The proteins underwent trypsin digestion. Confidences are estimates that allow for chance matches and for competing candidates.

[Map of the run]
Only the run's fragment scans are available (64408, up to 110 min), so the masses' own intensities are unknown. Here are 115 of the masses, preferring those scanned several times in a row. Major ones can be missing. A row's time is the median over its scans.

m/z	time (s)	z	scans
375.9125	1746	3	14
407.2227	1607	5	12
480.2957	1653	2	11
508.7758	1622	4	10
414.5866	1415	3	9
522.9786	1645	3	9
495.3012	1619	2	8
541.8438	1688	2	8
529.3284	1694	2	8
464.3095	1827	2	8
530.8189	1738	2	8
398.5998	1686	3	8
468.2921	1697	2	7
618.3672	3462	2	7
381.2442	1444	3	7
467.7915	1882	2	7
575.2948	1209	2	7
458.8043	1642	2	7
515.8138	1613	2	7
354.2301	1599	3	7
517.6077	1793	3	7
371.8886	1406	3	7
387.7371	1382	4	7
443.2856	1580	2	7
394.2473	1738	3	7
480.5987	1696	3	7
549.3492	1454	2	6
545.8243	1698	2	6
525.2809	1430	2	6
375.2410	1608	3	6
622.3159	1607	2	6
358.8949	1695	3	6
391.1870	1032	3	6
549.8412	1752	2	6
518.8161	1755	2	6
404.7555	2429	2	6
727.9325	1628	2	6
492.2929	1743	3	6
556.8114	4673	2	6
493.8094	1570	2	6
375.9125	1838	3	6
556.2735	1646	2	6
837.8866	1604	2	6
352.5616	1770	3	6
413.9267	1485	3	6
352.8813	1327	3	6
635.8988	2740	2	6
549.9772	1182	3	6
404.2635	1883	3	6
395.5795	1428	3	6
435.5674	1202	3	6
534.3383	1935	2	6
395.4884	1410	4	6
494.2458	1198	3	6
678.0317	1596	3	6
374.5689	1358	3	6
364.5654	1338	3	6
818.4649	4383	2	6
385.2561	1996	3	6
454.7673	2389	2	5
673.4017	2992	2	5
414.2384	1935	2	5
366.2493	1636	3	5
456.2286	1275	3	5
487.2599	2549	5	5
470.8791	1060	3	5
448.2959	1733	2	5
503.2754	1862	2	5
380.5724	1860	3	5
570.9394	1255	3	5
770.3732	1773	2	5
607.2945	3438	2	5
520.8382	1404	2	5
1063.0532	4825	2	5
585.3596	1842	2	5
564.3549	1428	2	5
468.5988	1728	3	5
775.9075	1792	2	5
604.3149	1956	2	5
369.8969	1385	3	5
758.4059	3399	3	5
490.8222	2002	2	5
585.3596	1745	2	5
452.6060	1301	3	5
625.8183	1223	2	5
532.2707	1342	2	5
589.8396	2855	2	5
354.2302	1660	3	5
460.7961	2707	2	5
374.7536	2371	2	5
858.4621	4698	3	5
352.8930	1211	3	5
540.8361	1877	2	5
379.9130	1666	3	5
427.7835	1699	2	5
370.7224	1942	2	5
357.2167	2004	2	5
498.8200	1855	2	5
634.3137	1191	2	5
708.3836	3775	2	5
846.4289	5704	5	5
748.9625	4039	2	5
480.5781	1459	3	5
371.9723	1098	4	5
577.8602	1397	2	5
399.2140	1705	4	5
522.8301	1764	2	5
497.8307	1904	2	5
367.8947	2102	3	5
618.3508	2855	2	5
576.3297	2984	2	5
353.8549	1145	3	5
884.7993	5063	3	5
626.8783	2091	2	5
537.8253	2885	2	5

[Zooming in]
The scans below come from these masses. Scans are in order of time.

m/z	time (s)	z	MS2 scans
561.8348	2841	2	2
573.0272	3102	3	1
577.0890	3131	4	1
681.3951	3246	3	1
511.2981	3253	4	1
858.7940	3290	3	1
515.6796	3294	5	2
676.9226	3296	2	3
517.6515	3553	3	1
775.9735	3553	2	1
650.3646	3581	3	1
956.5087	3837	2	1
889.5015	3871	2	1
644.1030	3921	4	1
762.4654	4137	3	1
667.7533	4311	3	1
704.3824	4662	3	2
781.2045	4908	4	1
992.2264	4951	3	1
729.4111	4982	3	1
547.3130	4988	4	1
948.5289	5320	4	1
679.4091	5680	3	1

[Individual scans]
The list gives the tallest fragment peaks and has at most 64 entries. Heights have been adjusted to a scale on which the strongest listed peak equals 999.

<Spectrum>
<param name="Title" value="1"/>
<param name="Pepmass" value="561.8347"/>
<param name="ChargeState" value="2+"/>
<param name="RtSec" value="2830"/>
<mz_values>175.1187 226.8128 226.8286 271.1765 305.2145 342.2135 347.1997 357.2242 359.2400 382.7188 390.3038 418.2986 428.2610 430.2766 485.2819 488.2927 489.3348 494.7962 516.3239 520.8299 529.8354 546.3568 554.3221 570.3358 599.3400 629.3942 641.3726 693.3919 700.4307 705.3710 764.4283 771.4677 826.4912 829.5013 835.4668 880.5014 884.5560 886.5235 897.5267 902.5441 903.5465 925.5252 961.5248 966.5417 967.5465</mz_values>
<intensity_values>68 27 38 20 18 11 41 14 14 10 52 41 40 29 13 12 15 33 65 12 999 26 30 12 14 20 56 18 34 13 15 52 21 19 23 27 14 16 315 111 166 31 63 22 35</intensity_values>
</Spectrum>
Rank 1: [TMTpro]-IAGM[Oxidation]AALR (prob. 90%)
Ions assigned: y1 at 175.1187, y2-NH3 at 271.1765, whole tag at 305.2145, y3-NH3 at 342.2135, y3 at 359.2400, a1 at 390.3038, b1 at 418.2986, y4 at 430.2766, b2 at 489.3348, precursor-CH4SO^2 at 529.8354, b3 at 546.3568, y6-CH4SO at 570.3358, b4-CH4SO at 629.3942, y7-CH4SO at 641.3726, b4 at 693.3919, b5-CH4SO at 700.4307, y7 at 705.3710, b5 at 764.4283, b6-CH4SO at 771.4677, b6 at 835.4668, b7-CH4SO at 884.5560

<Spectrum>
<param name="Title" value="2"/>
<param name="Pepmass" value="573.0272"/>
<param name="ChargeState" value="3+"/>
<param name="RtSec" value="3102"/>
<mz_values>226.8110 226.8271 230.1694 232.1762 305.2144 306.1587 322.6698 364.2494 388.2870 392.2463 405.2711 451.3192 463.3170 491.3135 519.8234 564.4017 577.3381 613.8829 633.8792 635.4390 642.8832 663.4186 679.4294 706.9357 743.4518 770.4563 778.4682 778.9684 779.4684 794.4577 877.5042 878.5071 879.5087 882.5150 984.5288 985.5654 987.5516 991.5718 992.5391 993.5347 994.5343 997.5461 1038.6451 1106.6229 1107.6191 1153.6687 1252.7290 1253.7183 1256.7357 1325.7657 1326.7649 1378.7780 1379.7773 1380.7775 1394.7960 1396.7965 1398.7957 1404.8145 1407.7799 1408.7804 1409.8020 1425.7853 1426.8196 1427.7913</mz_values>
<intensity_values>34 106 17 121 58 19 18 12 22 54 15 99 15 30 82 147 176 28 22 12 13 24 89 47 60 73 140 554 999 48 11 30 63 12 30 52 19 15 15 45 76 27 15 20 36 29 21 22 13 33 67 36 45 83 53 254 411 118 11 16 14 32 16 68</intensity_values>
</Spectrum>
Rank 1: [TMTpro]-SVK[TMTpro]N[Deamidated]DLK[TMTpro] (prob. 99%)
Ions assigned: whole tag at 305.2144, a1 at 364.2494, b1 at 392.2463, y1 at 451.3192, a2 at 463.3170, b2 at 491.3135, b4^2 at 519.8234, y2 at 564.4017, b5^2 at 577.3381, y5^2 at 613.8829, b6^2 at 633.8792, y6^2 at 663.4186, y3 at 679.4294, y4 at 794.4577, b4 at 1038.6451, b5 at 1153.6687

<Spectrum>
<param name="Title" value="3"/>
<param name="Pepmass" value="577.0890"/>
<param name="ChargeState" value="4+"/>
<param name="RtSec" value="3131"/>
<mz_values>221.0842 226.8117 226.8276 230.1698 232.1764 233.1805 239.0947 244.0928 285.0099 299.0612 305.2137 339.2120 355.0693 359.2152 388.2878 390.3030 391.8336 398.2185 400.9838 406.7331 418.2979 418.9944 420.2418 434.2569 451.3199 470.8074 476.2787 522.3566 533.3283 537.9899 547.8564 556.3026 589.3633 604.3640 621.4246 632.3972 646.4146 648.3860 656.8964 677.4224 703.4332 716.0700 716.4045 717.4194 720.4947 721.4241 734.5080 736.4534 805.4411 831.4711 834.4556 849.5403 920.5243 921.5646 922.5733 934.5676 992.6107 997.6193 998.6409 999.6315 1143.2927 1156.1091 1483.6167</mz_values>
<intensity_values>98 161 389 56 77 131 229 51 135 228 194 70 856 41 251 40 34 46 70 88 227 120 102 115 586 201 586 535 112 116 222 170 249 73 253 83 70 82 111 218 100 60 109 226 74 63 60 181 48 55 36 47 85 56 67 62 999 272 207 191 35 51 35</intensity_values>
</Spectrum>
Rank 1: [TMTpro]-GNLQYK[TMTpro]ENEVAK[TMTpro] (prob. 99%)
Ions assigned: whole tag at 305.2137, y1 at 451.3199, b2 at 476.2787, y2 at 522.3566, b3 at 589.3633, y3 at 621.4246, b6-NH3^2 at 648.3860, b6^2 at 656.8964, b4 at 717.4194, b7^2 at 721.4241, internal K[TMTpro]ENE at 805.4411

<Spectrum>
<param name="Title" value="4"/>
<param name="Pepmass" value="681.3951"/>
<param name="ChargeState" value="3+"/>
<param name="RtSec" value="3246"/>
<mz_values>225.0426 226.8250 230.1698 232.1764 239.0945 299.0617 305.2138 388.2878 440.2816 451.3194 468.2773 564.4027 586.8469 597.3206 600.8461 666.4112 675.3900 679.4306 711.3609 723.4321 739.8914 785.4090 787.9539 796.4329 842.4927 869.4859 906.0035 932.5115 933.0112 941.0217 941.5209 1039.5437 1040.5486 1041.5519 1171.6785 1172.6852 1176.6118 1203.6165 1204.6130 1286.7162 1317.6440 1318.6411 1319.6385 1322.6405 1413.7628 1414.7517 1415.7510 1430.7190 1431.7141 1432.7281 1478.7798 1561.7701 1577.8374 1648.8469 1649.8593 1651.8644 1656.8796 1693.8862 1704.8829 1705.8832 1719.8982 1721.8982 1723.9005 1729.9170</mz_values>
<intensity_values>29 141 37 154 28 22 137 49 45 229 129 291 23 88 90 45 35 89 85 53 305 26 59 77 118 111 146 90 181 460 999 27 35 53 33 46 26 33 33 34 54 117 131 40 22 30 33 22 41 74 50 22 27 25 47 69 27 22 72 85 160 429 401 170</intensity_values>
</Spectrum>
Rank 1: [TMTpro]-YENGK[TMTpro]YDIK[TMTpro] (prob. 99%)
Ions assigned: whole tag at 305.2138, a1 at 440.2816, y1 at 451.3194, b1 at 468.2773, y2 at 564.4027, b2 at 597.3206, b5^2 at 600.8461, y6^2 at 666.4112, precursor-H2O^3 at 675.3900, y3 at 679.4306, b3 at 711.3609, y7^2 at 723.4321, b7^2 at 739.8914, y8^2 at 787.9539, b8^2 at 796.4329, y4 at 842.4927, b7 at 1478.7798

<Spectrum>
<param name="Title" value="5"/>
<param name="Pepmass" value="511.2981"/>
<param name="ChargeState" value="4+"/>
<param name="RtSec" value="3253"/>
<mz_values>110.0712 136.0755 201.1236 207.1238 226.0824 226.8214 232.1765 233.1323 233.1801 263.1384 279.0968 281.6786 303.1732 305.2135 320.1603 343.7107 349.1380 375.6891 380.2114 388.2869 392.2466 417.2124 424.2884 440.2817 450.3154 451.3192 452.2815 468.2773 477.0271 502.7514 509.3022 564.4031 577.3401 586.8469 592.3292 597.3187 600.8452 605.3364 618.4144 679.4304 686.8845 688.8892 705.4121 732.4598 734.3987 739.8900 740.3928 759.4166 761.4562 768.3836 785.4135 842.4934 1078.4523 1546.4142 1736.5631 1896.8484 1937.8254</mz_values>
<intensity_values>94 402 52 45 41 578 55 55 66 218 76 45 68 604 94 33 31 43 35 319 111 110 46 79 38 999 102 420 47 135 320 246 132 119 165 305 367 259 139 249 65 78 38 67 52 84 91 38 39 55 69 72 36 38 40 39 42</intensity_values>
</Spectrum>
The same neutral mass as scan 4, in a different charge state and at about the same time. Recurring here: that scan's b1, b2, b5^2, b7^2, y1, y2, y3 and y4.
Rank 1: [TMTpro]-YENGK[TMTpro]YDIK[TMTpro] (prob. 99%)
Ions assigned: Imm-Y at 136.0755, internal YD at 279.0968, whole tag at 305.2135, a1 at 440.2817, y1 at 451.3192, b1 at 468.2773, y2 at 564.4031, b5-NH3^2 at 592.3292, b2 at 597.3187, b5^2 at 600.8452, y3 at 679.4304, b7^2 at 739.8900, a4 at 740.3928, b4 at 768.3836, y4 at 842.4934

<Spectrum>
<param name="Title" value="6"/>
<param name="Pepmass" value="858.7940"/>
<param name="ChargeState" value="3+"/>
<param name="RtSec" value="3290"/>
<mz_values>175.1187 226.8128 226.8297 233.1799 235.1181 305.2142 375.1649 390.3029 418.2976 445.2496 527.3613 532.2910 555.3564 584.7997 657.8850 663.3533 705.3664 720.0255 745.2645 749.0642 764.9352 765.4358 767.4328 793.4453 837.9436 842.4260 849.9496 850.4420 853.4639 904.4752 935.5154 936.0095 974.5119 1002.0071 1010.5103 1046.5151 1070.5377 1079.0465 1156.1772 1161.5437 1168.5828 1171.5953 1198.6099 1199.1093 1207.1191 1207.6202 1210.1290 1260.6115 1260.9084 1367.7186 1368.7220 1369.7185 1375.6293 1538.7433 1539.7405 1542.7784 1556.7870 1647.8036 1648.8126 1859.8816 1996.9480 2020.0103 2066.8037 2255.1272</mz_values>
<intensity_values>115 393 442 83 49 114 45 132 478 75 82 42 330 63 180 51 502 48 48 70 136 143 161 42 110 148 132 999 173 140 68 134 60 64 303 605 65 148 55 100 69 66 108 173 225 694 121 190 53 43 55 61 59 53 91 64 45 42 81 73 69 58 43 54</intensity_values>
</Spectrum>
Rank 1: [TMTpro]-IHPDK[TMTpro]DVDGFHPYNVGR (prob. 99%)
Ions assigned: y1 at 175.1187, internal HP at 235.1181, whole tag at 305.2142, internal PYN at 375.1649, a1 at 390.3029, b1 at 418.2976, y4 at 445.2496, a2 at 527.3613, b2 at 555.3564, b6^2 at 657.8850, y6 at 705.3664, b8^2 at 764.9352, b8^2 13C at 765.4358, b4 at 767.4328, b9^2 at 793.4453, y7 at 842.4260, y13^2 at 904.4752, b11^2 at 935.5154, b11^2 13C at 936.0095, internal PDK[TMTpro]DVD at 974.5119, y15-NH3^2 at 1002.0071, y15^2 at 1010.5103, y9 at 1046.5151, y16-NH3^2 at 1070.5377, y16^2 at 1079.0465, y10 at 1161.5437, y11 at 1260.6115, y12 at 1375.6293, y15 at 2020.0103

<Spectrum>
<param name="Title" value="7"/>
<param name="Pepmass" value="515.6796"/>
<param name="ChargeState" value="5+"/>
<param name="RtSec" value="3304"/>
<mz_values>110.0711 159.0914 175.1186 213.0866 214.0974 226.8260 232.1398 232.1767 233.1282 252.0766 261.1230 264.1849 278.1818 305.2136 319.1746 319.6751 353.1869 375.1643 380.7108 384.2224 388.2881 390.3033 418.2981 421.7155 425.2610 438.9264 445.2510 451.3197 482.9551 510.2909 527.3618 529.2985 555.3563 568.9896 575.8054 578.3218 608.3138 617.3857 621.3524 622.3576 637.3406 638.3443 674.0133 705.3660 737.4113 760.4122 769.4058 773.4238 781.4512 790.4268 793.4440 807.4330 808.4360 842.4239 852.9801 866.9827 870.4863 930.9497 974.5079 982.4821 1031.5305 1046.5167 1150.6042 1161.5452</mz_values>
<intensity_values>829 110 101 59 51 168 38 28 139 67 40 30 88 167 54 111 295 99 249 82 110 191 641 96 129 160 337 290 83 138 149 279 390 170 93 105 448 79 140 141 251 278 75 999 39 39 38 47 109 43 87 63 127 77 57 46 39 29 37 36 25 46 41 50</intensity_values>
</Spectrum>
The same neutral mass as scan 6, in a different charge state and at about the same time. Shared peaks include that scan's b2, b9^2, y1, y4, y6, y7, y9 and y10.
Rank 1: [TMTpro]-IHPDK[TMTpro]DVDGFHPYNVGR (prob. 99%)
Ions assigned: Imm-H at 110.0711, y1 at 175.1186, internal PD at 213.0866, y2 at 232.1398, internal PY-CO at 233.1282, internal PY at 261.1230, b2^2 at 278.1818, whole tag at 305.2136, y6^2 at 353.1869, internal PYN at 375.1643, b4^2 at 384.2224, a1 at 390.3033, b1 at 418.2981, y7^2 at 421.7155, b6^3 at 438.9264, y4 at 445.2510, b8^3 at 510.2909, a2 at 527.3618, b9^3 at 529.2985, b2 at 555.3563, b10^3 at 578.3218, y5 at 608.3138, y15^3 at 674.0133, y6 at 705.3660, internal PDK[TMTpro]D at 760.4122, b9^2 at 793.4440, y7 at 842.4239, b10^2 at 866.9827, internal PDK[TMTpro]DVD at 974.5079, y9 at 1046.5167, y10 at 1161.5452

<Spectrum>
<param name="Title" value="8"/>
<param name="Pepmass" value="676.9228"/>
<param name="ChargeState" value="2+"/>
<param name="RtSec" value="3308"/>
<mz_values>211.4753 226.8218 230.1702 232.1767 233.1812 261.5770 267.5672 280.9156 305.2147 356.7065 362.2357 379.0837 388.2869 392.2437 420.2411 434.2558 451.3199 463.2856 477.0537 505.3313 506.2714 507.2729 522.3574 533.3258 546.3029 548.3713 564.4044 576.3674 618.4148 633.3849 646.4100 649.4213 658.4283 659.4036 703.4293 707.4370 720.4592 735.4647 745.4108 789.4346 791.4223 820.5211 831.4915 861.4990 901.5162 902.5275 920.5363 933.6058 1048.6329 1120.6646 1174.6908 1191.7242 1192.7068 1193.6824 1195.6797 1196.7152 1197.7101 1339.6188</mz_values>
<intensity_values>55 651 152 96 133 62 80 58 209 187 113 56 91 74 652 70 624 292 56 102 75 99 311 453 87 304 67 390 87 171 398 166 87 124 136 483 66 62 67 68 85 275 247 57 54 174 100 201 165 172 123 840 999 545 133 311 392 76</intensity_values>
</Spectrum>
Rank 1: [TMTpro]-DIIGQAK[TMTpro] (prob. 99%)
Ions assigned: whole tag at 305.2147, a1 at 392.2437, b1 at 420.2411, y1 at 451.3199, a2 at 505.3313, y2 at 522.3574, b2 at 533.3258, a3 at 618.4148, y3-NH3 at 633.3849, b3 at 646.4100, b4 at 703.4293, y4 at 707.4370, y5 at 820.5211, b5 at 831.4915, b6 at 902.5275, y6 at 933.6058

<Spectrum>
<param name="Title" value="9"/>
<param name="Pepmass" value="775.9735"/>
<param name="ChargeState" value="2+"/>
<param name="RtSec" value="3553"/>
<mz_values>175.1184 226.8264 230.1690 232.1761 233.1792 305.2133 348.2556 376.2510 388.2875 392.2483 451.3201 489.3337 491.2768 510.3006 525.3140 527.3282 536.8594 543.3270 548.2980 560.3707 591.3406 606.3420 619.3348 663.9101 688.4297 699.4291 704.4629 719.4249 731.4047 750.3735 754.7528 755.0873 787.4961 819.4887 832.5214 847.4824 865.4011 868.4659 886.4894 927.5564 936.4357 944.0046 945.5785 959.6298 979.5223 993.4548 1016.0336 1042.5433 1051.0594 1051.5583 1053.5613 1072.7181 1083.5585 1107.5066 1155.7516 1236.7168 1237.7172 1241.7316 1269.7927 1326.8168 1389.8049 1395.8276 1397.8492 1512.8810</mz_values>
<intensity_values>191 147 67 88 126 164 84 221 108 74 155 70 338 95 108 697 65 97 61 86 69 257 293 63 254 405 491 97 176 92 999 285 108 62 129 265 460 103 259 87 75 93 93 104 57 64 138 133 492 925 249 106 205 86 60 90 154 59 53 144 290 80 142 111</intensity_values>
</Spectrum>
Rank 1: [TMTpro]-SVDIGAPGVK[TMTpro] (prob. 90%)
Ions assigned: whole tag at 305.2133, b1 at 392.2483, y1 at 451.3201, b3 at 606.3420, y4 at 704.4629, b4 at 719.4249, a6 at 819.4887, y6 at 832.5214, b6 at 847.4824
Another precursor seems to contribute: [TMTpro]-ADGAMDAGNM[Oxidation]LK[TMTpro]PALAR (3+, m/z 776.09): y1 at 175.1184, b2 at 491.2768, y5 at 527.3282, b3 at 548.2980, b4 at 619.3348, b5 at 750.3735, b6 at 865.4011, b7 at 936.4357, y6 at 959.6298, y7 at 1072.7181, b9 at 1107.5066

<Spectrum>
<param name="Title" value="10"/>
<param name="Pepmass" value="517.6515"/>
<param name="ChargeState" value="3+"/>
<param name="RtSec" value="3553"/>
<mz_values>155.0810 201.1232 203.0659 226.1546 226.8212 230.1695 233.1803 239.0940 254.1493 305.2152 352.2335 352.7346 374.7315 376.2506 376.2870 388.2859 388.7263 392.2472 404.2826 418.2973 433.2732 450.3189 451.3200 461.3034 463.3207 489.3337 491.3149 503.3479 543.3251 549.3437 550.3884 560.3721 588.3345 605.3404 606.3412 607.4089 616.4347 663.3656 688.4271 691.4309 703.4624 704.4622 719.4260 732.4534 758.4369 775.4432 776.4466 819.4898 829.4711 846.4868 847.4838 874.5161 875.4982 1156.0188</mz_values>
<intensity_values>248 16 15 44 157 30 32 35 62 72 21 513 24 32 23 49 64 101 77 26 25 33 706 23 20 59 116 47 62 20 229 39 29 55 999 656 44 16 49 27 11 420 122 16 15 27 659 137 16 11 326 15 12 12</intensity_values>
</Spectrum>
The same neutral mass as scan 9, in a different charge state and at about the same time. The peaks in common include scan 9's b1, b3, b4, b6, y1 and y4.
Rank 1: [TMTpro]-SVDIGAPGVK[TMTpro] (prob. 99%)
Ions assigned: internal PG at 155.0810, internal PGV at 254.1493, whole tag at 305.2152, y4^2 at 352.7346, b1 at 392.2472, y1 at 451.3200, a2 at 463.3207, b2 at 491.3149, y2 at 550.3884, b3-H2O at 588.3345, b3 at 606.3412, y3 at 607.4089, a4 at 691.4309, y4 at 704.4622, b4 at 719.4260, b5-H2O at 758.4369, b5 at 776.4466, a6 at 819.4898, b6-H2O at 829.4711, b6 at 847.4838

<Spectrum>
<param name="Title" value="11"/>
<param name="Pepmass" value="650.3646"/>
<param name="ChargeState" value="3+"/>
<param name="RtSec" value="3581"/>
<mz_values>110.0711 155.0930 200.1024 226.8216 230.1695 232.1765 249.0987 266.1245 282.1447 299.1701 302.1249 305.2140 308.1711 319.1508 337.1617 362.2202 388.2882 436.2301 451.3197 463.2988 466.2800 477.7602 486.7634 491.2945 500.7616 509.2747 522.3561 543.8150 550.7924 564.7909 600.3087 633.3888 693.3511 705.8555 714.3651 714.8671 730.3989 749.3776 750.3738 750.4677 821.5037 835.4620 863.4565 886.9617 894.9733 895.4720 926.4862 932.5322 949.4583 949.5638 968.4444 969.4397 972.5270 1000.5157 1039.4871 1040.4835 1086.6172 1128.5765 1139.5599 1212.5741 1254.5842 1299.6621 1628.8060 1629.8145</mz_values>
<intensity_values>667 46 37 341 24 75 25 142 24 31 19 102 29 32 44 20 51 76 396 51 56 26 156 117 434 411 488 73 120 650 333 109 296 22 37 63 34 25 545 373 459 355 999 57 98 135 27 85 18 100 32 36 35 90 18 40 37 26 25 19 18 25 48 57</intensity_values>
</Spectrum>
Rank 1: [TMTpro]-WSDGLHQAVEAK[TMTpro] (prob. 99%)
Ions assigned: Imm-H at 110.0711, internal QA at 200.1024, internal HQ at 266.1245, internal QAV at 299.1701, whole tag at 305.2140, internal GLH at 308.1711, internal HQA at 337.1617, internal GLHQ at 436.2301, y1 at 451.3197, a1 at 463.2988, y6-H2O^2 at 466.2800, b1 at 491.2945, b6^2 at 500.7616, y2 at 522.3561, y7^2 at 543.8150, b7^2 at 564.7909, b8^2 at 600.3087, y3-H2O at 633.3888, b3 at 693.3511, b10-NH3^2 at 705.8555, b10^2 at 714.3651, b10^2 13C at 714.8671, b4 at 750.3738, y4 at 750.4677, y5 at 821.5037, a5 at 835.4620, b5 at 863.4565, y6-NH3 at 932.5322, y6 at 949.5638, a6 at 972.5270, b6 at 1000.5157, y7 at 1086.6172, b7 at 1128.5765

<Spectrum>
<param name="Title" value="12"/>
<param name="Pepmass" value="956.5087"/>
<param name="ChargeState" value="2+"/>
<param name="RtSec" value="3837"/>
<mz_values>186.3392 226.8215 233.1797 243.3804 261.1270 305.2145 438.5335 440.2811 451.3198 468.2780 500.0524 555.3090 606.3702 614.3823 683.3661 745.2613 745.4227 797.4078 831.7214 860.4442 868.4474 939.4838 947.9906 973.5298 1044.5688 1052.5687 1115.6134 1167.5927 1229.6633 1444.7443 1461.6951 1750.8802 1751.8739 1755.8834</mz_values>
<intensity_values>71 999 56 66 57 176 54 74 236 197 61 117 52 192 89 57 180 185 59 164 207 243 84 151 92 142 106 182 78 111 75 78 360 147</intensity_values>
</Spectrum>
Rank 1: [TMTpro]-YSQNAALDMYK[TMTpro] (prob. 99%)
Ions assigned: whole tag at 305.2145, a1 at 440.2811, y1 at 451.3198, b1 at 468.2780, b2 at 555.3090, y2 at 614.3823, b3 at 683.3661, y3 at 745.4227, b4 at 797.4078, y4 at 860.4442, b5 at 868.4474, b6 at 939.4838, precursor-NH3^2 at 947.9906, y5 at 973.5298, y6 at 1044.5688, b7 at 1052.5687, y7 at 1115.6134, b8 at 1167.5927, y8 at 1229.6633, y10 at 1444.7443, b10 at 1461.6951

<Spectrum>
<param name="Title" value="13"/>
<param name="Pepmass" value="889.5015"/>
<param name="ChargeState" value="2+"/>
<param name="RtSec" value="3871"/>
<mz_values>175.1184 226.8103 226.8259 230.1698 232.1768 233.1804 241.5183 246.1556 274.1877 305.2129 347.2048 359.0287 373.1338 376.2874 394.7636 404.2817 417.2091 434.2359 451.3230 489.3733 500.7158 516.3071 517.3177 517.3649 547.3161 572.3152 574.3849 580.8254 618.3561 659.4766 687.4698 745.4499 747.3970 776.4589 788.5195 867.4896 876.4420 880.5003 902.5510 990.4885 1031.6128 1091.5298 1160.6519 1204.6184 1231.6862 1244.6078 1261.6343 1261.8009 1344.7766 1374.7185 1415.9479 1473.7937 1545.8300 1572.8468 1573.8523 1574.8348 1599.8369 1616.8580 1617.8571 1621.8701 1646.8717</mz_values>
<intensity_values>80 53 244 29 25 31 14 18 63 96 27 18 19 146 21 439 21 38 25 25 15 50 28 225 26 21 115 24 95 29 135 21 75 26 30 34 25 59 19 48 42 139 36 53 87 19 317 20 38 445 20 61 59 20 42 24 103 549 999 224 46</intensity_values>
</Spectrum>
Rank 1: [TMTpro]-VIGITNEEAISTAR (prob. 99%)
Ions assigned: y1 at 175.1184, y2 at 246.1556, whole tag at 305.2129, y3 at 347.2048, internal NEE at 373.1338, a1 at 376.2874, b1 at 404.2817, y4-NH3 at 417.2091, y4 at 434.2359, a2 at 489.3733, b2 at 517.3649, y5 at 547.3161, b3 at 574.3849, y6 at 618.3561, a4 at 659.4766, b4 at 687.4698, y7 at 747.3970, b5 at 788.5195, y8 at 876.4420, precursor-H2O^2 at 880.5003, b6 at 902.5510, y9 at 990.4885, b7 at 1031.6128, y10 at 1091.5298, b8 at 1160.6519, y11 at 1204.6184, b9 at 1231.6862, y12-NH3 at 1244.6078, y12 at 1261.6343, b10 at 1344.7766, y13 at 1374.7185

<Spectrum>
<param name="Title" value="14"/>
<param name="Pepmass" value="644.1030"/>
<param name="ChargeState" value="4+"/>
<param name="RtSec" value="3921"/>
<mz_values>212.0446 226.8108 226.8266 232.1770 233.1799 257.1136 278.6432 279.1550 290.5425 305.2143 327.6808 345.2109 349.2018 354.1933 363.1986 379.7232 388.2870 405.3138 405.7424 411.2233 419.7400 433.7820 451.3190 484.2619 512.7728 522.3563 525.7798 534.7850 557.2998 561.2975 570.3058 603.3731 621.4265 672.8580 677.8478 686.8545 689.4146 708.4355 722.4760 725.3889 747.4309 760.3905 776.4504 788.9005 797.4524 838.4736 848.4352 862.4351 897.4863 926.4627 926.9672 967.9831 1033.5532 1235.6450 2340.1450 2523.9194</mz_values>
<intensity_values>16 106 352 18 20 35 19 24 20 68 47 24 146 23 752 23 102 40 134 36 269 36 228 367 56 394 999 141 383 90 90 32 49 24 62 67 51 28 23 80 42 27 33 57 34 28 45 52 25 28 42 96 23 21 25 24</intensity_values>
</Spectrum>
Rank 1: [Acetyl]-VDK[TMTpro]SQETTHFGFQTVAK[TMTpro] (prob. 99%)
Ions assigned: b2 at 257.1136, whole tag at 305.2143, b3^2 at 345.2109, b4-H2O^2 at 379.7232, y1 at 451.3190, y2 at 522.3563, y12^3 at 557.2998, y3 at 621.4265, b9-H2O^2 at 677.8478, b9^2 at 686.8545, b3 at 689.4146, y4 at 722.4760, b10^2 at 760.3905, b4 at 776.4504, b11^2 at 788.9005, b12^2 at 862.4351, b13^2 at 926.4627, b13^2 13C at 926.9672, b14-H2O^2 at 967.9831, b6 at 1033.5532, b8 at 1235.6450

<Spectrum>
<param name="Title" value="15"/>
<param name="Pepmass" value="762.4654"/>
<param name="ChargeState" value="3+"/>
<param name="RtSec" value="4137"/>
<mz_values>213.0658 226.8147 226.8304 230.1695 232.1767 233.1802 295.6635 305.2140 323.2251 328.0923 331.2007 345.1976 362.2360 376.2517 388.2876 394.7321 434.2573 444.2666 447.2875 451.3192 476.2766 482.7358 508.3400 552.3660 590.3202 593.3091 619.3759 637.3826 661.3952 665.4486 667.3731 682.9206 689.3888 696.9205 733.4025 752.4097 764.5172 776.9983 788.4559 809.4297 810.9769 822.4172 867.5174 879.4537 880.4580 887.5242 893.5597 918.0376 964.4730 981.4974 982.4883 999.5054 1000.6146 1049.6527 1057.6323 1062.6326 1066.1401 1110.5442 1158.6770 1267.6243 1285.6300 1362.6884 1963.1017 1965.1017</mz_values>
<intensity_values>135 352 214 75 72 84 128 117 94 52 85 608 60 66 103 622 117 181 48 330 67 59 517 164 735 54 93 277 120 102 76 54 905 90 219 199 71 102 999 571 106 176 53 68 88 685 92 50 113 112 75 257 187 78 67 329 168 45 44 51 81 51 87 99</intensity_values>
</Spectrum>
Rank 1: [TMTpro]-EAIDK[TMTpro]AGVEVLTK[TMTpro] (prob. 90%)
Ions assigned: whole tag at 305.2140, b1 at 434.2573, y5^2 at 447.2875, y1 at 451.3192, y2 at 552.3660, y3 at 665.4486, b8^2 at 696.9205, b4 at 733.4025, y4 at 764.5172, y9^2 at 776.9983, b10^2 at 810.9769, b11^2 at 867.5174, y5 at 893.5597, b12^2 at 918.0376, y7 at 1049.6527

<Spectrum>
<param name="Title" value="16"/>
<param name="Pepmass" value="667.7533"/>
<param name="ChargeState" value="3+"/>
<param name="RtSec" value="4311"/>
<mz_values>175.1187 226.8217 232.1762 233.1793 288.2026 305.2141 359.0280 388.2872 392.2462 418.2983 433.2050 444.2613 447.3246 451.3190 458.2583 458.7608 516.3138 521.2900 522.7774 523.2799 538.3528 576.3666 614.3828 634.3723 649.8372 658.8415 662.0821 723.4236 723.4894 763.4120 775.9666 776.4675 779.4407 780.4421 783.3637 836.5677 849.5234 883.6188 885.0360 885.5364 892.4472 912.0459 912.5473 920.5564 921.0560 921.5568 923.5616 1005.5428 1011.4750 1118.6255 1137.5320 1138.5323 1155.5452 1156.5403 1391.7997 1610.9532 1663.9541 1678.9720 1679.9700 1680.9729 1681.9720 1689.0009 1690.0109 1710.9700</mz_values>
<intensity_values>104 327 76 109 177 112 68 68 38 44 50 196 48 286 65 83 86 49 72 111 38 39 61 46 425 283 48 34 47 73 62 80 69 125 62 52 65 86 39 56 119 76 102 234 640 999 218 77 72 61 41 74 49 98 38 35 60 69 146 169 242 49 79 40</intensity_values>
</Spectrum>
Rank 1: [TMTpro]-SQ[Deamidated]LEEIIK[TMTpro]K[TMTpro] (prob. 90%)
Ions assigned: whole tag at 305.2141, b1 at 392.2462, y1 at 451.3190, b2 at 521.2900, b3 at 634.3723, precursor-NH3^3 at 662.0821, b4 at 763.4120, b8^2 at 775.9666, b8^2 13C at 776.4675, y2 at 883.6188, b6 at 1005.5428, b7 at 1118.6255

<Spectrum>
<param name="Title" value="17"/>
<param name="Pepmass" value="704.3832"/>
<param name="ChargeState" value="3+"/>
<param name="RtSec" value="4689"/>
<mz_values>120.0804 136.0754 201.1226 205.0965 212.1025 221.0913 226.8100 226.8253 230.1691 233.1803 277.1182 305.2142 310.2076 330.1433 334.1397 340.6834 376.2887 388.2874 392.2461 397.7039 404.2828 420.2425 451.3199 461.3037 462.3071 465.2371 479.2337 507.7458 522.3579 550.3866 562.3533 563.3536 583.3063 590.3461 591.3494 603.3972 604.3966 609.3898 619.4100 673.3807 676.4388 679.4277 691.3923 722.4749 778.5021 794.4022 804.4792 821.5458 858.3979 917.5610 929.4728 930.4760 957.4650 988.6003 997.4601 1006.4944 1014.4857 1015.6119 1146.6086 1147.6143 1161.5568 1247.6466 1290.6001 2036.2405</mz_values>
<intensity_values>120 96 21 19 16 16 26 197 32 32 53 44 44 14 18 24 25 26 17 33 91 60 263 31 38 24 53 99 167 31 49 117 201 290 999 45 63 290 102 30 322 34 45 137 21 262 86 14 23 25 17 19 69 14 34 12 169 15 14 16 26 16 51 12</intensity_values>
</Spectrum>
Rank 1: [TMTpro]-DYPNYGFEVISAK[TMTpro] (prob. 99%)
Ions assigned: Imm-F at 120.0804, Imm-Y at 136.0754, whole tag at 305.2142, internal GFE at 334.1397, a1 at 392.2461, b1 at 420.2425, y1 at 451.3199, y2 at 522.3579, b2 at 583.3063, y3 at 609.3898, y4 at 722.4749, b4 at 794.4022, y5 at 821.5458, a5 at 929.4728, a5 13C at 930.4760, b5 at 957.4650, b6-NH3 at 997.4601, b6 at 1014.4857, b7 at 1161.5568, b8 at 1290.6001

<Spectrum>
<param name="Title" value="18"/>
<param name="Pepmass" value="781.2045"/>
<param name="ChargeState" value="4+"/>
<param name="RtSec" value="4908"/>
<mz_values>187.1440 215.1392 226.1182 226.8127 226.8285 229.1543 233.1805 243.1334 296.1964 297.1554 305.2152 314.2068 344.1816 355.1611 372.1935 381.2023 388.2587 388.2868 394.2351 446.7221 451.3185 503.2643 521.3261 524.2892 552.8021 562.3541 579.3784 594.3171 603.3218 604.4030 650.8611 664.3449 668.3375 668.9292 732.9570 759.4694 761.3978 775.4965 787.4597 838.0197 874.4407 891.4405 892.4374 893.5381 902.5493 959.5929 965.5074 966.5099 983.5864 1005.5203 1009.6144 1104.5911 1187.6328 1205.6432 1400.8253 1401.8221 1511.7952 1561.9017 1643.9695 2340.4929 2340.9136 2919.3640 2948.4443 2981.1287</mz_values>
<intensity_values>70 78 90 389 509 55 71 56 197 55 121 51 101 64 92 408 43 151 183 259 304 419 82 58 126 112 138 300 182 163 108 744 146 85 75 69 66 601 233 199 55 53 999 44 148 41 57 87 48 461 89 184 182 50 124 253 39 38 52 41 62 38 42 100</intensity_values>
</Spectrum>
Rank 1: [TMTpro]-TEEPMLVTIELPQEK[TMTpro]PVQK[TMTpro] (prob. 99%)
Ions assigned: internal TI-CO at 187.1440, internal TI at 215.1392, internal PQ at 226.1182, internal IE at 243.1334, internal LVT-H2O at 296.1964, whole tag at 305.2152, internal LVT at 314.2068, internal TIE at 344.1816, internal PQE at 355.1611, y4^2 at 388.2587, y1 at 451.3185, y8^3 at 521.3261, y2-NH3 at 562.3541, y2 at 579.3784, y5^2 at 604.4030, b3 at 664.3449, y6^2 at 668.9292, y7^2 at 732.9570, b4 at 761.3978, y4 at 775.4965, internal PQEK[TMTpro] at 787.4597, y9^2 at 838.0197, b5-H2O at 874.4407, b5 at 892.4374, y10-H2O^2 at 893.5381, y10^2 at 902.5493, internal PQEK[TMTpro]PV at 983.5864, b6 at 1005.5203, y12^2 at 1009.6144, b7 at 1104.5911, b8-H2O at 1187.6328, b8 at 1205.6432

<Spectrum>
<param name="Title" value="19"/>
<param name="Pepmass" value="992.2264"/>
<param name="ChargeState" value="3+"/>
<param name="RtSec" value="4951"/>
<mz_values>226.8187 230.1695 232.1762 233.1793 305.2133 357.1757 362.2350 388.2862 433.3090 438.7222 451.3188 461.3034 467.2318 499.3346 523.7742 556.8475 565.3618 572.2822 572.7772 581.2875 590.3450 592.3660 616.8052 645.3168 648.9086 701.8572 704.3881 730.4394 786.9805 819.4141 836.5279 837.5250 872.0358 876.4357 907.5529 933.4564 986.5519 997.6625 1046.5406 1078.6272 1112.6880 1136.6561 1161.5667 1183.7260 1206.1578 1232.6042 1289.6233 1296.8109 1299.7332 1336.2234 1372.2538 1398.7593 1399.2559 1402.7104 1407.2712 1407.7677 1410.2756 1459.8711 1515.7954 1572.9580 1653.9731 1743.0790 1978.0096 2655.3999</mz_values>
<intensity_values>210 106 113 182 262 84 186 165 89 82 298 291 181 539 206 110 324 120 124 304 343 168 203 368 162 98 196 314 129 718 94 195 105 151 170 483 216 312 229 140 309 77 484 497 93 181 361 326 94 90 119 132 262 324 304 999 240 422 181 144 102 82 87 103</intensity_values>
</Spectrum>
Rank 1: [TMTpro]-GVENDGGLDAGLIYLADK[TMTpro]NK[TMTpro] (prob. 99%)
Ions assigned: whole tag at 305.2133, internal GLDA at 357.1757, b1 at 362.2350, a2 at 433.3090, y1 at 451.3188, b2 at 461.3034, y3^2 at 499.3346, y4^2 at 556.8475, y2 at 565.3618, b3 at 590.3450, y5^2 at 592.3660, y6^2 at 648.9086, b4 at 704.3881, y7^2 at 730.4394, y8^2 at 786.9805, b5 at 819.4141, y10^2 at 872.0358, b6 at 876.4357, y11^2 at 907.5529, b7 at 933.4564, precursor-NH3^3 at 986.5519, y3 at 997.6625, b8 at 1046.5406, y15^2 at 1078.6272, y4 at 1112.6880, b9 at 1161.5667, y5 at 1183.7260, b10 at 1232.6042, b11 at 1289.6233, y6 at 1296.8109, b12 at 1402.7104, y7 at 1459.8711, b13 at 1515.7954, y8 at 1572.9580, b17 at 1978.0096

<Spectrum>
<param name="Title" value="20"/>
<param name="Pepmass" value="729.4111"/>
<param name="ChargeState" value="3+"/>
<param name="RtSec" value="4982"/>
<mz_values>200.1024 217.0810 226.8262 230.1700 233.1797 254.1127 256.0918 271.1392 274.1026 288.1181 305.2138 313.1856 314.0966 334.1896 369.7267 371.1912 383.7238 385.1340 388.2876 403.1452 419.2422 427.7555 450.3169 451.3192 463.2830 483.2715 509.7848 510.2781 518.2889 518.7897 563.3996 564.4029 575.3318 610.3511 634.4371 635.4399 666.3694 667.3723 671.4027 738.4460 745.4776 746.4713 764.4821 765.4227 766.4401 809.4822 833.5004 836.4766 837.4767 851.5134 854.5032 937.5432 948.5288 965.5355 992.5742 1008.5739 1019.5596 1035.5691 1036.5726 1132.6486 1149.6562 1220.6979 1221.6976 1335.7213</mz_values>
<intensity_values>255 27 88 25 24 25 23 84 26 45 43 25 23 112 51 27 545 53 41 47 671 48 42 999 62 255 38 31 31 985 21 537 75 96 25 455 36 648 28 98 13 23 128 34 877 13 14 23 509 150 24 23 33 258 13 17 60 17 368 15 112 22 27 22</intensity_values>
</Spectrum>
Rank 1: [TMTpro]-GTFGVAQAIADSEAIK[TMTpro] (prob. 90%)
Ions assigned: internal AQ at 200.1024, internal SE at 217.0810, internal ADS-H2O at 256.0918, internal AQA at 271.1392, internal ADS at 274.1026, internal SEA at 288.1181, whole tag at 305.2138, internal QAI at 313.1856, internal AIAD at 371.1912, internal ADSE at 403.1452, y1 at 451.3192, b2 at 463.2830, y2 at 564.4029, b3 at 610.3511, y3 at 635.4399, b4 at 667.3723, a5 at 738.4460, y4-H2O at 746.4713, y4 at 764.4821, b5 at 766.4401, a6 at 809.4822, y5-H2O at 833.5004, b6 at 837.4767, y5 at 851.5134, a7 at 937.5432, b7 at 965.5355, a8 at 1008.5739, b8 at 1036.5726, b9 at 1149.6562, b10 at 1220.6979, y9 at 1221.6976, b11 at 1335.7213

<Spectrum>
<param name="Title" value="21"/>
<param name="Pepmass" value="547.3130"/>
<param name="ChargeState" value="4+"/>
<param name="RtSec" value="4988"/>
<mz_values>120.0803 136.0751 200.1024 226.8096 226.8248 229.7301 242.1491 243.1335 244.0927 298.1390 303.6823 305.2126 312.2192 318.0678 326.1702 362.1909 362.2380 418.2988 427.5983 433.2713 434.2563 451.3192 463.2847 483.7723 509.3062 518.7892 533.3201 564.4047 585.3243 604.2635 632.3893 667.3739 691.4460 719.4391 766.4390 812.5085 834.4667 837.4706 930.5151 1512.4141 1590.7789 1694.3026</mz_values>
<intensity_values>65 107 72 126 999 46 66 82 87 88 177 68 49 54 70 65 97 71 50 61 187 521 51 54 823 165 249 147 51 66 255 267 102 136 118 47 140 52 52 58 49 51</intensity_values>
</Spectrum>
The same neutral mass as scan 20, in a different charge state and at about the same time. Shared peaks include scan 20's b2, b4, b5, b6, y1 and y2.
Rank 1: [TMTpro]-GTFGVAQAIADSEAIK[TMTpro] (prob. 99%)
Ions assigned: Imm-F at 120.0803, whole tag at 305.2126, b1 at 362.2380, y1 at 451.3192, b2 at 463.2847, y6^2 at 483.7723, y2 at 564.4047, b4 at 667.3739, b5 at 766.4390, b6 at 837.4706

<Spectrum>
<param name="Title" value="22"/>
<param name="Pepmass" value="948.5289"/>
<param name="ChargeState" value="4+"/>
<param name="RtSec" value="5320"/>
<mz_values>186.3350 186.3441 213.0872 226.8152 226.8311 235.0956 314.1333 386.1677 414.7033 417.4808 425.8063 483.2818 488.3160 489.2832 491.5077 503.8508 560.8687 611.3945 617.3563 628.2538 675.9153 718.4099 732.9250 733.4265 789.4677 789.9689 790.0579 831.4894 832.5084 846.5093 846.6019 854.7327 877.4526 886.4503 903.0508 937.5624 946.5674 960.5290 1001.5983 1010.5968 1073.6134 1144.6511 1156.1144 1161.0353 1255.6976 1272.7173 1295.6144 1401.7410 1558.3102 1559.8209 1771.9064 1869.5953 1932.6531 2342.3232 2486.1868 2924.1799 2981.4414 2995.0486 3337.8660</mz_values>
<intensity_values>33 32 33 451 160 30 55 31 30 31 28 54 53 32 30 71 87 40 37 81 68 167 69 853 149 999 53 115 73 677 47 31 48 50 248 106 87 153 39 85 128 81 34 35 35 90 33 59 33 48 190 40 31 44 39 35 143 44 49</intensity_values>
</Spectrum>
Rank 1: [TMTpro]-K[TMTpro]LGVNTEDLLISQPDTGEQALEITETLVR (prob. 99%)
Ions assigned: internal PD at 213.0872, internal PDT at 314.1333, internal GEQA at 386.1677, b2^2 at 425.8063, y4 at 488.3160, b4^2 at 503.8508, b5^2 at 560.8687, b6^2 at 611.3945, y5 at 617.3563, internal PDTGEQ at 628.2538, b7^2 at 675.9153, y6 at 718.4099, b8^2 at 733.4265, b9^2 at 789.9689, y7 at 831.4894, b10^2 at 846.5093, y16-H2O^2 at 877.4526, y16^2 at 886.4503, b11^2 at 903.0508, b12-H2O^2 at 937.5624, b12^2 at 946.5674, y8 at 960.5290, b13-H2O^2 at 1001.5983, b13^2 at 1010.5968, y9 at 1073.6134, y10 at 1144.6511, y11-NH3 at 1255.6976, y11 at 1272.7173, y12 at 1401.7410, y14 at 1559.8209, y16 at 1771.9064

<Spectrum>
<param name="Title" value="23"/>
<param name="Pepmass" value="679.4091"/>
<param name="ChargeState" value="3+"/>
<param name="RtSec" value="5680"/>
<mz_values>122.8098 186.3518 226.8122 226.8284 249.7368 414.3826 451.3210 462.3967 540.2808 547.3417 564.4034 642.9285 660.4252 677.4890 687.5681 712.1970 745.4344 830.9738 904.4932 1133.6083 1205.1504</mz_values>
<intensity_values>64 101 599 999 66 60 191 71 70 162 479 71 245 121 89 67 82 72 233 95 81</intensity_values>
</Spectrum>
Rank 1: [TMTpro]-EILEDLDNLILK[TMTpro] (prob. 99%)
Ions assigned: y1 at 451.3210, b2 at 547.3417, y2 at 564.4034, b3 at 660.4252, y3 at 677.4890, b5 at 904.4932

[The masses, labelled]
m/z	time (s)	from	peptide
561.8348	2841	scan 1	[TMTpro]-IAGM[Oxidation]AALR
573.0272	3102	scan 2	[TMTpro]-SVK[TMTpro]N[Deamidated]DLK[TMTpro]
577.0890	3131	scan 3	[TMTpro]-GNLQYK[TMTpro]ENEVAK[TMTpro]
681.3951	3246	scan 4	[TMTpro]-YENGK[TMTpro]YDIK[TMTpro]
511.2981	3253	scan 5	[TMTpro]-YENGK[TMTpro]YDIK[TMTpro]
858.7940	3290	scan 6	[TMTpro]-IHPDK[TMTpro]DVDGFHPYNVGR
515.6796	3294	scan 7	[TMTpro]-IHPDK[TMTpro]DVDGFHPYNVGR
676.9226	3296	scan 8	[TMTpro]-DIIGQAK[TMTpro]
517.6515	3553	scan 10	[TMTpro]-SVDIGAPGVK[TMTpro]
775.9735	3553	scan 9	[TMTpro]-SVDIGAPGVK[TMTpro]
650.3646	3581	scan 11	[TMTpro]-WSDGLHQAVEAK[TMTpro]
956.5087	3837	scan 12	[TMTpro]-YSQNAALDMYK[TMTpro]
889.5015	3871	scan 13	[TMTpro]-VIGITNEEAISTAR
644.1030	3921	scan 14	[Acetyl]-VDK[TMTpro]SQETTHFGFQTVAK[TMTpro]
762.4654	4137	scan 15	[TMTpro]-EAIDK[TMTpro]AGVEVLTK[TMTpro]
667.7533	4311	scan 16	[TMTpro]-SQ[Deamidated]LEEIIK[TMTpro]K[TMTpro]
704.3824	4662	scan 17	[TMTpro]-DYPNYGFEVISAK[TMTpro]
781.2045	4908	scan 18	[TMTpro]-TEEPMLVTIELPQEK[TMTpro]PVQK[TMTpro]
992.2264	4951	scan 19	[TMTpro]-GVENDGGLDAGLIYLADK[TMTpro]NK[TMTpro]
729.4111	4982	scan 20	[TMTpro]-GTFGVAQAIADSEAIK[TMTpro]
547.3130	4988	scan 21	[TMTpro]-GTFGVAQAIADSEAIK[TMTpro]
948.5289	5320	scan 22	[TMTpro]-K[TMTpro]LGVNTEDLLISQPDTGEQALEITETLVR
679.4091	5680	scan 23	[TMTpro]-EILEDLDNLILK[TMTpro]